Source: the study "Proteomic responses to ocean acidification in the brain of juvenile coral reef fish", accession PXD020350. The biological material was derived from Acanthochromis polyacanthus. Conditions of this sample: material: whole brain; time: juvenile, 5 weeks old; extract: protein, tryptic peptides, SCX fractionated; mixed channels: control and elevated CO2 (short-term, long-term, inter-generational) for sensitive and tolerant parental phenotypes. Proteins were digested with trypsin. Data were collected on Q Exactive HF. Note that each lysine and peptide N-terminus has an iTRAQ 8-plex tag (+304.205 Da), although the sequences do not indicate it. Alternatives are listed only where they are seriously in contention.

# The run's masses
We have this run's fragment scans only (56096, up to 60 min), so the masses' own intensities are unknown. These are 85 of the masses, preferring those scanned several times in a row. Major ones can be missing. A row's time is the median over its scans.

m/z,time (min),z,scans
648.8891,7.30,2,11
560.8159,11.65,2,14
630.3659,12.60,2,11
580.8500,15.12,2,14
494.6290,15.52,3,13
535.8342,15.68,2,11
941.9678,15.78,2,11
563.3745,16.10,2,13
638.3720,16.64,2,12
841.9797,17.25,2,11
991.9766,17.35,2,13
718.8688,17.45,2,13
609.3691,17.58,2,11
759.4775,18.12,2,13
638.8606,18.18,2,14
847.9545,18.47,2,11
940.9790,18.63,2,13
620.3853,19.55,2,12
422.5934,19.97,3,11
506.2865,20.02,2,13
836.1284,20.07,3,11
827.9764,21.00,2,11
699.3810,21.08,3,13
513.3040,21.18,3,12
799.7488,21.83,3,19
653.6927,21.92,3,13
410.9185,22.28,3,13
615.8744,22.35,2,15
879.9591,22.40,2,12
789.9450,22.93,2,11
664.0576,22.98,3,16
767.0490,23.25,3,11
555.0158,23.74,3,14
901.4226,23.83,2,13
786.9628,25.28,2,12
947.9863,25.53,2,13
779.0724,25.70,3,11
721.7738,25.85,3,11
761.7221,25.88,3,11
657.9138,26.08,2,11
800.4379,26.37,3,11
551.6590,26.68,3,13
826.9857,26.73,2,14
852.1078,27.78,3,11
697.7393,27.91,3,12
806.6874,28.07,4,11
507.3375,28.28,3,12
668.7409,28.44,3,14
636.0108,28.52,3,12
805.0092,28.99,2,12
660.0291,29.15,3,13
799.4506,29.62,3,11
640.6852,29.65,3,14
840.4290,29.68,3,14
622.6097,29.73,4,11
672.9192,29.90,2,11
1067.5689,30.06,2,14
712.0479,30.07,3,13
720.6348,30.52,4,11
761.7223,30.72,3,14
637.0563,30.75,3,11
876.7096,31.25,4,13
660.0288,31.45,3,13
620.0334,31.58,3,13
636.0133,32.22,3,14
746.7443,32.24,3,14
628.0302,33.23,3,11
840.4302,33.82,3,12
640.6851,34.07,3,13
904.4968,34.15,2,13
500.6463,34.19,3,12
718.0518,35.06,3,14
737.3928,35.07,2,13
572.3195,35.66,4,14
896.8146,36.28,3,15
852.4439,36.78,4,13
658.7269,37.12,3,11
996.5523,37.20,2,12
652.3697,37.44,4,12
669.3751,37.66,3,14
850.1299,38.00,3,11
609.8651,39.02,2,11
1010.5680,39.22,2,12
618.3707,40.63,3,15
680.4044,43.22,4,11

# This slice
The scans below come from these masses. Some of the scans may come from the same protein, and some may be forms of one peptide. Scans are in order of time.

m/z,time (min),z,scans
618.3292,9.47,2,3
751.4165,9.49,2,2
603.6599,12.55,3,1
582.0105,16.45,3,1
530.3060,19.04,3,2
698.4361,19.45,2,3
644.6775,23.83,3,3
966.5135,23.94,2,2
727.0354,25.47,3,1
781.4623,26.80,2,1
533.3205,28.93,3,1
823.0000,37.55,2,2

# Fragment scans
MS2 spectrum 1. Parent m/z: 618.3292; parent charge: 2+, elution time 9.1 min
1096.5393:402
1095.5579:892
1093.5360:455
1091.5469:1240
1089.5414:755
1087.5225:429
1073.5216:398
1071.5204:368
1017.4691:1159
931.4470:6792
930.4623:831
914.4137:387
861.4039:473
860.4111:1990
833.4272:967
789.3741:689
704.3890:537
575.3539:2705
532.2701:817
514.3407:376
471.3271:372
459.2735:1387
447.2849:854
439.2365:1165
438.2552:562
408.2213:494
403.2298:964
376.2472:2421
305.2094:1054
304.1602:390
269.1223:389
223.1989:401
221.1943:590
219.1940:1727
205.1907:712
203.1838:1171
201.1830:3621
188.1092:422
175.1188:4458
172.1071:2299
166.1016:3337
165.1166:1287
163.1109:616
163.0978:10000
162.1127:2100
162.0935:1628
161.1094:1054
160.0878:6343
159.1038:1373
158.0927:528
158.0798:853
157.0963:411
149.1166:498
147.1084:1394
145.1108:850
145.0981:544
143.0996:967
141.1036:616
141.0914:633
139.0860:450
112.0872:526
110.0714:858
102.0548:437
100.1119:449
Ions assigned: 175.12: y1 +R | 304.16: y2 +E | 789.37: y6 | 860.41: y7 +A | 376.25: b1 +A | 447.28: b2 +A | 575.35: b3 +Q | 158.09: y1-NH3 | 102.05: Imm-E | 112.09: Imm-R-NH3
Call: AAQDELER
Conf.: 0.90
Other candidates: AAQEDLER 0.05
Two adjacent residues could be the other way round.

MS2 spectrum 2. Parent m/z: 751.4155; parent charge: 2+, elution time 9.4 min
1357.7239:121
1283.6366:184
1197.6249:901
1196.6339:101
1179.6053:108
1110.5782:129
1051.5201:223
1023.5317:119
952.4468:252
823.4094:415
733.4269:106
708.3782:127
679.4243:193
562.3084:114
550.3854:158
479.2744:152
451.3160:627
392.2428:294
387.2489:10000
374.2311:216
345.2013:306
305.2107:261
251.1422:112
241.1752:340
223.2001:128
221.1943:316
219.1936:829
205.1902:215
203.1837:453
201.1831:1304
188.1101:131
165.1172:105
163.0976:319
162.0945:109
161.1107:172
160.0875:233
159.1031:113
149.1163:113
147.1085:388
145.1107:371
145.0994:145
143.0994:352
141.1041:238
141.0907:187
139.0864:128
Ions assigned: 451.32: y1 +K | 550.39: y2 +V | 679.42: y3 +E | 1110.58: y7 | 392.24: b1 +S | 479.27: b2 +S | 708.38: b4 +TQ | 823.41: b5 +D | 952.45: b6 +E | 1051.52: b7 +V | 562.31: b3-H2O | 305.21: cleaved tag
Call: SSTQDEVK
Conf.: 0.90

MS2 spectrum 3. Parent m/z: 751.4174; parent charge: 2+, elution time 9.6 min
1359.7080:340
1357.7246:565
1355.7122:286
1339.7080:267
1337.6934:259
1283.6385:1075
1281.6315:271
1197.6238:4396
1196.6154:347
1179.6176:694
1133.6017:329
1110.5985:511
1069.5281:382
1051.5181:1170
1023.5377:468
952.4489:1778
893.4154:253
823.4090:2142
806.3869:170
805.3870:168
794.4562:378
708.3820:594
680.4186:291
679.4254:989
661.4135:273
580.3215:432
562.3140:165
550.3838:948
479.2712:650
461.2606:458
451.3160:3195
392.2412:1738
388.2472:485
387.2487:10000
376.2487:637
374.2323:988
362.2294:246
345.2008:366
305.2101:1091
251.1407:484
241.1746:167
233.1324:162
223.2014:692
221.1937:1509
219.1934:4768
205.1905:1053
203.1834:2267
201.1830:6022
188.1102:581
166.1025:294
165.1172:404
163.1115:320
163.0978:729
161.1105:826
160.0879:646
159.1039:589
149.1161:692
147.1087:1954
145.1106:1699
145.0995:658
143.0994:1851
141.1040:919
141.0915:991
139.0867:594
The same precursor as scan 2 and at about the same time. Shared peaks include scan 2's b4, b5, b6, b7, y1, y2, y3 and y7.
Ions assigned: 451.32: y1 +K | 550.38: y2 +V | 679.43: y3 +E | 794.46: y4 +D | 1110.60: y7 +STQ | 392.24: b1 +S | 479.27: b2 +S | 580.32: b3 +T | 708.38: b4 +Q | 823.41: b5 +D | 952.45: b6 +E | 1051.52: b7 +V | 661.41: y3-H2O | 461.26: b2-H2O | 562.31: b3-H2O | 805.39: b5-H2O | 806.39: b5-NH3 | 305.21: cleaved tag
Call: SSTQDEVK
Conf.: 0.99

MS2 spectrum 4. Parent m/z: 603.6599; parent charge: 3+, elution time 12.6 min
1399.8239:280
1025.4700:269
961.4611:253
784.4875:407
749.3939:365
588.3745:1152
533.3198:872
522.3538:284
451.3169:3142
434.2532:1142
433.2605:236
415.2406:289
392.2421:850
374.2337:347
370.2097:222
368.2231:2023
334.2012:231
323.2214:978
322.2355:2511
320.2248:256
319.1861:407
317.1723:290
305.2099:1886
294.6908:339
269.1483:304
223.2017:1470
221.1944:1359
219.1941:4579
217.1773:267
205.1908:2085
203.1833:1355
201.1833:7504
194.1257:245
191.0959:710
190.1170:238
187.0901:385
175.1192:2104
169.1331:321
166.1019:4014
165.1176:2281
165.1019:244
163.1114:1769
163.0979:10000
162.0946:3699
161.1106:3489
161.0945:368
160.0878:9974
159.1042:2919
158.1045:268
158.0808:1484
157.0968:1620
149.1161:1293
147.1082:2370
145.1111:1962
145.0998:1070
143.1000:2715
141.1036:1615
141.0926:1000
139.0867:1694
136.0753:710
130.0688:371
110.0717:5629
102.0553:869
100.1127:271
Ions assigned: 451.32: y1 +K | 588.37: y2 +H | 294.69: y2 2+ | 784.49: y4 +PV | 434.25: b1 +E | 533.32: b2 +V | 749.39: b4 +SE | 1025.47: b6 +M[Oxidation]E | 102.06: Imm-E | 110.07: Imm-H | 305.21: cleaved tag
Call: EVSEM[Oxidation]EPVHK
Conf.: 0.90

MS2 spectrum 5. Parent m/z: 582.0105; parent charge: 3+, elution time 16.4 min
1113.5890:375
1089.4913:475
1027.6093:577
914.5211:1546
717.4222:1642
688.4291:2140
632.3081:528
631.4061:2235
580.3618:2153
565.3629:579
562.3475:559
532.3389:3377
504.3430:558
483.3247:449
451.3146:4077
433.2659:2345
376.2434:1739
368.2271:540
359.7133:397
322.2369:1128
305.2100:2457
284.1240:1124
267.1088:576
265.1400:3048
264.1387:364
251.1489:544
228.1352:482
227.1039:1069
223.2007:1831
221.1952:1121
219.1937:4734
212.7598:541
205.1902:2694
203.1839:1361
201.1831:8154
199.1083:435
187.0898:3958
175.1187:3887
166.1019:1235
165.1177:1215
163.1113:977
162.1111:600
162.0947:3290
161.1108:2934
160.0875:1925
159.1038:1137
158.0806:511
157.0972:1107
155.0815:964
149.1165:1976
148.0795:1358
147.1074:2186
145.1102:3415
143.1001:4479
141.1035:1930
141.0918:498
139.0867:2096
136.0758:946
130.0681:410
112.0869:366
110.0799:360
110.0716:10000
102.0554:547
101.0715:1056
Ions assigned: 451.31: y1 +K | 580.36: y2 +E | 717.42: y3 +H | 376.24: b1 +A | 433.27: b2 +G | 532.34: b3 +V | 631.41: b4 +V | 688.43: b5 +G | 914.52: b7 +PE | 1027.61: b8 +L | 562.35: y2-H2O | 504.34: a3 | 284.12: internal-GPE | 102.06: Imm-E | 110.07: Imm-H | 305.21: cleaved tag
Call: AGVVGPELHEK
Conf.: 0.99

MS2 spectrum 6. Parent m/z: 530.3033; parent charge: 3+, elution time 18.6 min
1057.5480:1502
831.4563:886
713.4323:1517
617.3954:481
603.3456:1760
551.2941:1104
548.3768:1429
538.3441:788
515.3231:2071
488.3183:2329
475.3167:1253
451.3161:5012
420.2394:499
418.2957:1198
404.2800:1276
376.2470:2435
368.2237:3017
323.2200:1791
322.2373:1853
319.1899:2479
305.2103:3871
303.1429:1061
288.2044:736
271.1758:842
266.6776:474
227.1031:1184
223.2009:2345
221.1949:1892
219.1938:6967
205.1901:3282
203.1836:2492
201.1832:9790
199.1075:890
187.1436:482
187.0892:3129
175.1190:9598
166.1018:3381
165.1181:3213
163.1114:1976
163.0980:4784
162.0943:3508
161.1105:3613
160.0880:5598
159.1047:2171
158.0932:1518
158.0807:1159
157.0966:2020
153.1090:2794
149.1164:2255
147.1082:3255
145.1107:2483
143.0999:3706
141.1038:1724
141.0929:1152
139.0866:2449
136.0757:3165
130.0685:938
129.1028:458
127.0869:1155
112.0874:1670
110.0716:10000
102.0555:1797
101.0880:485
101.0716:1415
Ions assigned: 175.12: y1 +R | 288.20: y2 +L | 488.32: y4 +VT | 603.35: y5 +D | 831.46: y7 +LD | 1057.55: y9 +PE | 376.25: b1 +A | 266.68: b2 2+ +R | 551.29: b7 2+ | 158.09: y1-NH3 | 271.18: y2-NH3 | 515.32: b2-NH3 | 102.06: Imm-E | 112.09: Imm-R-NH3 | 305.21: cleaved tag
Call: ARPELDDVTLR
Conf.: 0.99

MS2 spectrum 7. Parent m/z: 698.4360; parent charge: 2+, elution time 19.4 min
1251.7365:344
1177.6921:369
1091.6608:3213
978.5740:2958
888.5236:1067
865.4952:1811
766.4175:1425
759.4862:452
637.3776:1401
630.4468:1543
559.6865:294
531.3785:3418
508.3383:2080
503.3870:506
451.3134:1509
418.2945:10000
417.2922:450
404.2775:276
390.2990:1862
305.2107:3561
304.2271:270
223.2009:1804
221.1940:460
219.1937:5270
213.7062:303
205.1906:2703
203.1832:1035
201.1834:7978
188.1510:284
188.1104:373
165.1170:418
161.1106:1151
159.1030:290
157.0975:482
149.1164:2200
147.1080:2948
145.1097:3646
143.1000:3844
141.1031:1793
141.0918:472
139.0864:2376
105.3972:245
Ions assigned: 451.31: y1 +K | 508.34: y2 +G | 637.38: y3 +E | 766.42: y4 +E | 865.50: y5 +V | 978.57: y6 +I | 418.29: b1 +I | 531.38: b2 +I | 630.45: b3 +V | 759.49: b4 +E | 888.52: b5 +E | 390.30: a1 | 503.39: a2 | 305.21: cleaved tag
Call: IIVEEGK
Conf.: 0.95

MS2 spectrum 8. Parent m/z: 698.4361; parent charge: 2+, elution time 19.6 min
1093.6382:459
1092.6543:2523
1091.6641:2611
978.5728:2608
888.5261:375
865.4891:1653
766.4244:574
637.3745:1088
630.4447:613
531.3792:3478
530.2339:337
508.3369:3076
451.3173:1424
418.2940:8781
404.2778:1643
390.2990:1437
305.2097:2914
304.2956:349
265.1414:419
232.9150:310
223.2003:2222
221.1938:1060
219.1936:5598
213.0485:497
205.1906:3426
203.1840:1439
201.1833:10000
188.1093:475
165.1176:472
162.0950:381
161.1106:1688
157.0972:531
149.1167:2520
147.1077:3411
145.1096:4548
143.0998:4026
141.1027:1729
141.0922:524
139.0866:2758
Same precursor as scan 7 and at about the same time. Recurring here: that scan's b3, b5, y1, y2, y3, y4, y5 and y6.
Ions assigned: 451.32: y1 +K | 508.34: y2 +G | 637.37: y3 +E | 766.42: y4 +E | 865.49: y5 +V | 978.57: y6 +I | 418.29: b1 +I | 531.38: b2 +I | 630.44: b3 +V | 888.53: b5 +EE | 390.30: a1 | 305.21: cleaved tag
Call: IIVEEGK
Conf.: 0.95

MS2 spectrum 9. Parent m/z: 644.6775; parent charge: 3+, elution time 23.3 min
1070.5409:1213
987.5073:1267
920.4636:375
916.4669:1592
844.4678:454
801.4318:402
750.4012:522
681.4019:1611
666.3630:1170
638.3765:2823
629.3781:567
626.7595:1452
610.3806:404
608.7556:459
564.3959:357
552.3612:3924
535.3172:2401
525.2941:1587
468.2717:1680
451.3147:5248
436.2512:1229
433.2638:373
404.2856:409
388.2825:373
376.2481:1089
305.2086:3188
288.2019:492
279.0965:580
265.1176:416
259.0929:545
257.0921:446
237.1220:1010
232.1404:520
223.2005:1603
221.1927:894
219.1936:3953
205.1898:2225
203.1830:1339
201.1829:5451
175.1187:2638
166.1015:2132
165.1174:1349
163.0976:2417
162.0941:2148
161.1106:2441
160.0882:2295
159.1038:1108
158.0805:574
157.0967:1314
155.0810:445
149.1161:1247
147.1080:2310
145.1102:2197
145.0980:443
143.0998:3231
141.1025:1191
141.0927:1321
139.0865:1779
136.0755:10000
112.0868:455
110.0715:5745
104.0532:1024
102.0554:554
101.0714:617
Ions assigned: 451.31: y1 +K | 552.36: y2 +T | 681.40: y3 +E | 844.47: y4 +Y | 468.27: b1 +Y | 525.29: b2 +G | 638.38: b3 +L | 801.43: b4 +Y | 916.47: b5 +D | 987.51: b6 +A | 1070.54: b7-H2O | 610.38: a3 | 102.06: Imm-E | 136.08: Imm-Y | 305.21: cleaved tag
Call: YGLYDATYETK
Conf.: 0.99

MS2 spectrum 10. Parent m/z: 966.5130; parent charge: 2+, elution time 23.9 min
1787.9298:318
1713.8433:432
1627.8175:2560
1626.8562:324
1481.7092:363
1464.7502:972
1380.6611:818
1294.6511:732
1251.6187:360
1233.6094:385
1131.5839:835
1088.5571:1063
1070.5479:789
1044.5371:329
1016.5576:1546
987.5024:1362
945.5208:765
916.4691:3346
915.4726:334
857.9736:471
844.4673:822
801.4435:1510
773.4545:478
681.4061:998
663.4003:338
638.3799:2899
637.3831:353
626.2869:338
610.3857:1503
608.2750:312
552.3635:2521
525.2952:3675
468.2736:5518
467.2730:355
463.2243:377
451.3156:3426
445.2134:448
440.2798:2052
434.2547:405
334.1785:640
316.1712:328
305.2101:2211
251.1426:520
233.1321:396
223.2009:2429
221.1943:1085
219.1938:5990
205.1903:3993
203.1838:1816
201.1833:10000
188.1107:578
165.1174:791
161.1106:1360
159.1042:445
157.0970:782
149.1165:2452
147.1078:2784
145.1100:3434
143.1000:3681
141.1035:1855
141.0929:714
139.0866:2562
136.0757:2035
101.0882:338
The same neutral mass as scan 9, in a different charge state. Recurring here: that scan's b3, b4, b5, b6, y1, y2, y3 and y4.
Ions assigned: 451.32: y1 +K | 552.36: y2 +T | 681.41: y3 +E | 844.47: y4 +Y | 945.52: y5 +T | 1016.56: y6 +A | 1131.58: y7 +D | 1294.65: y8 +Y | 1464.75: y10 +GL | 468.27: b1 +Y | 525.30: b2 +G | 638.38: b3 +L | 801.44: b4 +Y | 916.47: b5 +D | 987.50: b6 +A | 1088.56: b7 +T | 1251.62: b8 +Y | 1380.66: b9 +E | 1481.71: b10 +T | 663.40: y3-H2O | 1070.55: b7-H2O | 1233.61: b8-H2O | 440.28: a1 | 610.39: a3 | 334.18: internal-GLY | 136.08: Imm-Y | 305.21: cleaved tag
Call: YGLYDATYETK
Conf.: 0.99

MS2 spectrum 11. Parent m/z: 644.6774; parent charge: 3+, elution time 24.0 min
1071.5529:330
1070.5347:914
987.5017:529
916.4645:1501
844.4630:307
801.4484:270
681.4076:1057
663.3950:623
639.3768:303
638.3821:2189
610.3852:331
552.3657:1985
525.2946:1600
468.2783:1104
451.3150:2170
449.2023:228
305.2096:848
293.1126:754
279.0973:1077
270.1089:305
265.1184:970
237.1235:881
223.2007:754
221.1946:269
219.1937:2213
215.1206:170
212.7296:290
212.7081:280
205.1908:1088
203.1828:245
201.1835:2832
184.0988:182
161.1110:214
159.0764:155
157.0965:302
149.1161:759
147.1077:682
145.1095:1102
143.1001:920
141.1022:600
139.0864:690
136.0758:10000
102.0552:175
Same precursor as scan 9. Recurring here: scan 9's b3, b4, b5, b6, y1, y2, y3 and y4.
Ions assigned: 451.32: y1 +K | 552.37: y2 +T | 681.41: y3 +E | 844.46: y4 +Y | 468.28: b1 +Y | 525.29: b2 +G | 638.38: b3 +L | 801.45: b4 +Y | 916.46: b5 +D | 987.50: b6 +A | 663.40: y3-H2O | 1070.53: b7-H2O | 610.39: a3 | 237.12: internal-TY-CO | 265.12: internal-TY | 279.10: internal-YD | 293.11: internal-YE | 449.20: internal-GLYD | 102.06: Imm-E | 136.08: Imm-Y | 305.21: cleaved tag
Call: YGLYDATYETK
Conf.: 0.99

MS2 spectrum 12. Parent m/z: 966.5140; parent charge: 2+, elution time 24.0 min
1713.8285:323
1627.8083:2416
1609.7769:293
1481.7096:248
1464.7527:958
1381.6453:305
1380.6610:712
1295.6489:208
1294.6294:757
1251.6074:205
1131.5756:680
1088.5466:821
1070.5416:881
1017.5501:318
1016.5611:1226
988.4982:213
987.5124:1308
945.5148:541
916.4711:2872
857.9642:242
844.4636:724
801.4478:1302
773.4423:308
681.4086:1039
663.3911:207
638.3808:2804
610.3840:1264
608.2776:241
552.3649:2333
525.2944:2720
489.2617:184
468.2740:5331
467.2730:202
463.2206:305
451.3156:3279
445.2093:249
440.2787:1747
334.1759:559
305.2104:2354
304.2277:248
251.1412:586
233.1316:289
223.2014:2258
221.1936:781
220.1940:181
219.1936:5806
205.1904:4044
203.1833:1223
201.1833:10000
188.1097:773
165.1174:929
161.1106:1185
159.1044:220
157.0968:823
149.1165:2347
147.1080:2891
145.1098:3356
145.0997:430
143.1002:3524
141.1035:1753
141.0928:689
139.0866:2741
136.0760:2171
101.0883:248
The same precursor as scan 10 and at about the same time. Shared peaks include that scan's y2, y3, y4, y5, y6, y7, y8 and y10.
Ions assigned: 451.32: y1 +K | 552.36: y2 +T | 681.41: y3 +E | 844.46: y4 +Y | 945.51: y5 +T | 1016.56: y6 +A | 1131.58: y7 +D | 1294.63: y8 +Y | 1464.75: y10 +GL | 468.27: b1 +Y | 525.29: b2 +G | 638.38: b3 +L | 801.45: b4 +Y | 916.47: b5 +D | 987.51: b6 +A | 1088.55: b7 +T | 1251.61: b8 +Y | 1380.66: b9 +E | 1481.71: b10 +T | 663.39: y3-H2O | 1070.54: b7-H2O | 440.28: a1 | 610.38: a3 | 334.18: internal-GLY | 463.22: internal-LYDA | 136.08: Imm-Y | 305.21: cleaved tag
Call: YGLYDATYETK
Conf.: 0.99

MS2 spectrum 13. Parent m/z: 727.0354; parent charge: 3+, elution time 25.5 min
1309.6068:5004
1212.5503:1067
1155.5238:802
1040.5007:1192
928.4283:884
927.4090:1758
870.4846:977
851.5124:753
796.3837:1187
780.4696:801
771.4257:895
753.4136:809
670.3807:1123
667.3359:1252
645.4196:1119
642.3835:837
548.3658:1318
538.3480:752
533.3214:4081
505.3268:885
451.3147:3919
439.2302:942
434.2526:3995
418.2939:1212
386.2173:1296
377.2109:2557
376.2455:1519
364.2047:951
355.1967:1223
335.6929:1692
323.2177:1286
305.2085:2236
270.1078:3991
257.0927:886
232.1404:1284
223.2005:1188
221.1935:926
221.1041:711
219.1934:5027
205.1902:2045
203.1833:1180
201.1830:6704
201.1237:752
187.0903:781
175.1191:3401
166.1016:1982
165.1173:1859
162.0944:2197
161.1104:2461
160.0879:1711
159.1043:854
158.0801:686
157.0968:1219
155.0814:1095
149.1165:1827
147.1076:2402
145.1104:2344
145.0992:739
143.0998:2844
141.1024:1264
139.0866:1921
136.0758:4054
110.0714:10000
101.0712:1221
Ions assigned: 175.12: y1 +R | 439.23: y3 +TY | 667.34: y5 +VE | 796.38: y6 +E | 927.41: y7 +M | 1040.50: y8 +I | 1155.52: y9 +D | 1212.55: y10 +G | 1309.61: y11 +P | 434.25: b1 +E | 533.32: b2 +V | 670.38: b3 +H | 335.69: b3 2+ | 771.43: b4 +T | 386.22: b4 2+ | 870.48: b5 +V | 753.41: b4-H2O | 377.21: b4-H2O 2+ | 505.33: a2 | 642.38: a3 | 155.08: internal-PG | 201.12: internal-TV | 270.11: internal-PGD | 355.20: internal-TVPG | 110.07: Imm-H | 136.08: Imm-Y | 305.21: cleaved tag
Call: EVHTVPGDIMEVETYR
Conf.: 0.99

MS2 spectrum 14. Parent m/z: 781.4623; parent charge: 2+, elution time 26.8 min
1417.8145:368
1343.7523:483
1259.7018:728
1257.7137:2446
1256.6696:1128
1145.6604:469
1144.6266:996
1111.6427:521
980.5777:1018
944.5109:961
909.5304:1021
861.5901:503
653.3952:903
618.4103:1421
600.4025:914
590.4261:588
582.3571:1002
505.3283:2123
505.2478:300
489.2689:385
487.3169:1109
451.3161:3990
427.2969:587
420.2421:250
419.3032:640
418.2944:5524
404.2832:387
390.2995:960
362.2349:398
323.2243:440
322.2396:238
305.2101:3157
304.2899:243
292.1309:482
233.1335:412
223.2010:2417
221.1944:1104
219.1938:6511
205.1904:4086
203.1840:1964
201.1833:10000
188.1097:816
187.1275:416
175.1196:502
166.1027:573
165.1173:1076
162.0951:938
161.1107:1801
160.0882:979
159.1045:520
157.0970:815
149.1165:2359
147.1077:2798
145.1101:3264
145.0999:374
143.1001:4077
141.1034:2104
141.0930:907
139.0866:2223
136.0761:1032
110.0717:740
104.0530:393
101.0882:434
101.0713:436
Ions assigned: 451.32: y1 +K | 582.36: y2 +M | 653.40: y3 +A | 944.51: y5 +YQ | 1144.63: y7 +SI | 418.29: b1 +I | 505.33: b2 +S | 618.41: b3 +I | 909.53: b5 +YQ | 980.58: b6 +A | 487.32: b2-H2O | 600.40: b3-H2O | 390.30: a1 | 101.07: Imm-Q | 104.05: Imm-M | 136.08: Imm-Y | 305.21: cleaved tag
Call: ISIYQAMK
Conf.: 0.50
Other candidates: LSIYQAMK 0.50
These differ only by I and L, which have the same mass.

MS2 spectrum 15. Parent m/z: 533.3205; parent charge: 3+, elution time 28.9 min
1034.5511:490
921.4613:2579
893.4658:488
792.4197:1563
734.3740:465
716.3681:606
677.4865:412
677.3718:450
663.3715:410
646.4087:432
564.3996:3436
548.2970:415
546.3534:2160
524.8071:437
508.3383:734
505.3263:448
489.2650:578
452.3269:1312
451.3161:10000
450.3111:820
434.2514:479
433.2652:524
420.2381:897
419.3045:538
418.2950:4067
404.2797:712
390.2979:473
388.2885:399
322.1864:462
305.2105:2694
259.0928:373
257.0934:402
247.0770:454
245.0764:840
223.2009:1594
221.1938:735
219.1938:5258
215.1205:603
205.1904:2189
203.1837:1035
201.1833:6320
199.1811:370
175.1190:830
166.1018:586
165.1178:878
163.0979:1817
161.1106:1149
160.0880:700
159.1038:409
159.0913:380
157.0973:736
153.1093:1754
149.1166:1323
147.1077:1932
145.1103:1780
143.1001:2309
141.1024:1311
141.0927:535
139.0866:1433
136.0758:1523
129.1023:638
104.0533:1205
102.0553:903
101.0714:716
Ions assigned: 451.32: y1 +K | 564.40: y2 +L | 677.49: y3 +L | 404.28: b1 +V | 663.37: b3 +QM | 792.42: b4 +E | 921.46: b5 +E | 1034.55: b6 +L | 524.81: y6-H2O 2+ | 893.47: a5 | 101.07: Imm-Q | 102.06: Imm-E | 104.05: Imm-M | 305.21: cleaved tag
Call: VQMEELLK
Conf.: 0.85

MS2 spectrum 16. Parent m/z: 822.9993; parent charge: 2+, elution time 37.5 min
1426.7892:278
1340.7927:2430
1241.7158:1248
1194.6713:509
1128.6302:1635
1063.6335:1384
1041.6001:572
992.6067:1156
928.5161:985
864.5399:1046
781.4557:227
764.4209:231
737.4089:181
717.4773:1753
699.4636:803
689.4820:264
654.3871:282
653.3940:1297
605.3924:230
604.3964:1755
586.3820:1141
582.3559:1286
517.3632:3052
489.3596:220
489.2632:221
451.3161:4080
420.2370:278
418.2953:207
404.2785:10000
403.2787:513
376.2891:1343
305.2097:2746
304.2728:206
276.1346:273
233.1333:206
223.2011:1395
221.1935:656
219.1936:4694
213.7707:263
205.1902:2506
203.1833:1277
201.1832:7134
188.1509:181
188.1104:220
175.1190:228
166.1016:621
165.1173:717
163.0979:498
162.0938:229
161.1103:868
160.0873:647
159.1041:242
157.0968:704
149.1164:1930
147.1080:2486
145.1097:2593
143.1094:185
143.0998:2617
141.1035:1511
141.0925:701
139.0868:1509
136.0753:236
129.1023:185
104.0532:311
Ions assigned: 451.32: y1 +K | 582.36: y2 +M | 653.39: y3 +A | 781.46: y4 +Q | 928.52: y5 +F | 1041.60: y6 +L | 1128.63: y7 +S | 1241.72: y8 +I | 404.28: b1 +V | 517.36: b2 +I | 604.40: b3 +S | 717.48: b4 +L | 864.54: b5 +F | 992.61: b6 +Q | 1063.63: b7 +A | 1194.67: b8 +M | 764.42: y4-NH3 | 586.38: b3-H2O | 699.46: b4-H2O | 376.29: a1 | 689.48: a4 | 276.13: internal-FQ | 104.05: Imm-M | 305.21: cleaved tag
Call: VISLFQAMK
Conf.: 0.99

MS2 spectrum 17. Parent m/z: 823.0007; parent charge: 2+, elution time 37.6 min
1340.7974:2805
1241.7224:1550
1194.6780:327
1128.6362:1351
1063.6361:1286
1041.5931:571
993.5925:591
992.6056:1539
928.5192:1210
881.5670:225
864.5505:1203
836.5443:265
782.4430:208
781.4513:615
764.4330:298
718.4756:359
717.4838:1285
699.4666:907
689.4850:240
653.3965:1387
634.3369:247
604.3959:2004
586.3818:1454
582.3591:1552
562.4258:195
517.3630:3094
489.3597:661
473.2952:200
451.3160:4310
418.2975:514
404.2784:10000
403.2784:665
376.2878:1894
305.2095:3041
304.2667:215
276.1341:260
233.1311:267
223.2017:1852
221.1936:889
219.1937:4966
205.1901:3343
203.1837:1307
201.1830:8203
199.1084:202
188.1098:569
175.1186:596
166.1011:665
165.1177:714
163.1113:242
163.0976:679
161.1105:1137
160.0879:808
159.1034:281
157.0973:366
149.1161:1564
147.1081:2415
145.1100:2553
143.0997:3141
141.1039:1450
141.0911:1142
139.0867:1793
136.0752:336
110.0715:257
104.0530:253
Same precursor as scan 16 and at about the same time. Recurring here: scan 16's y1, y2, y3, y4, y5, y6, y7 and y8.
Ions assigned: 451.32: y1 +K | 582.36: y2 +M | 653.40: y3 +A | 781.45: y4 +Q | 928.52: y5 +F | 1041.59: y6 +L | 1128.64: y7 +S | 1241.72: y8 +I | 404.28: b1 +V | 517.36: b2 +I | 604.40: b3 +S | 717.48: b4 +L | 864.55: b5 +F | 992.61: b6 +Q | 1063.64: b7 +A | 1194.68: b8 +M | 764.43: y4-NH3 | 586.38: b3-H2O | 699.47: b4-H2O | 376.29: a1 | 689.49: a4 | 276.13: internal-FQ | 104.05: Imm-M | 305.21: cleaved tag
Call: VISLFQAMK
Conf.: 0.99

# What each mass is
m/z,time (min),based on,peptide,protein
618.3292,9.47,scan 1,AAQDELER,Plectin b (A0A3Q1F3J7)
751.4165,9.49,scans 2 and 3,SSTQDEVK,Cofilin 2 (muscle) (A0A3Q1GL82)
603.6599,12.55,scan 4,EVSEM[Oxidation]EPVHK,Plectin b (A0A3Q1F3J7)
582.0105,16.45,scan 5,AGVVGPELHEK,Plectin b (A0A3Q1F3J7)
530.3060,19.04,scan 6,ARPELDDVTLR,Plectin b (A0A3Q1F3J7)
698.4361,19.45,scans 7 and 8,IIVEEGK,Cofilin 2 (muscle) (A0A3Q1GL82)
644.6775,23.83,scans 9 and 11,YGLYDATYETK,Cofilin 2 (muscle) (A0A3Q1GL82)
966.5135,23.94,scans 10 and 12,YGLYDATYETK,Cofilin 2 (muscle) (A0A3Q1GL82)
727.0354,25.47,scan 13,EVHTVPGDIMEVETYR,Plectin b (A0A3Q1F3J7)
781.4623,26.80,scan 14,ISIYQAMK (I or L uncertain),Plectin b (A0A3Q1F3J7)
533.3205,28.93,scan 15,VQMEELLK,Plectin b (A0A3Q1F3J7)
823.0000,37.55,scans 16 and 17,VISLFQAMK,Plectin b (A0A3Q1F3J7)

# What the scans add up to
- Scans 1, 4, 5, 6, 13, 14, 15, 16 and 17: 8 peptides of Plectin b (A0A3Q1F3J7). These scans cover residues 455-465, 1046-1061, 1938-1945, 2158-2165, 2927-2936, 3002-3012, 3287-3294 and 3695-3703 of its 4447 residues.
- Scans 2, 3, 7, 8, 9, 10, 11 and 12: 3 peptides of Cofilin 2 (muscle) (A0A3Q1GL82). These scans cover residues 23-30, 47-53 and 82-92 of its 166 residues.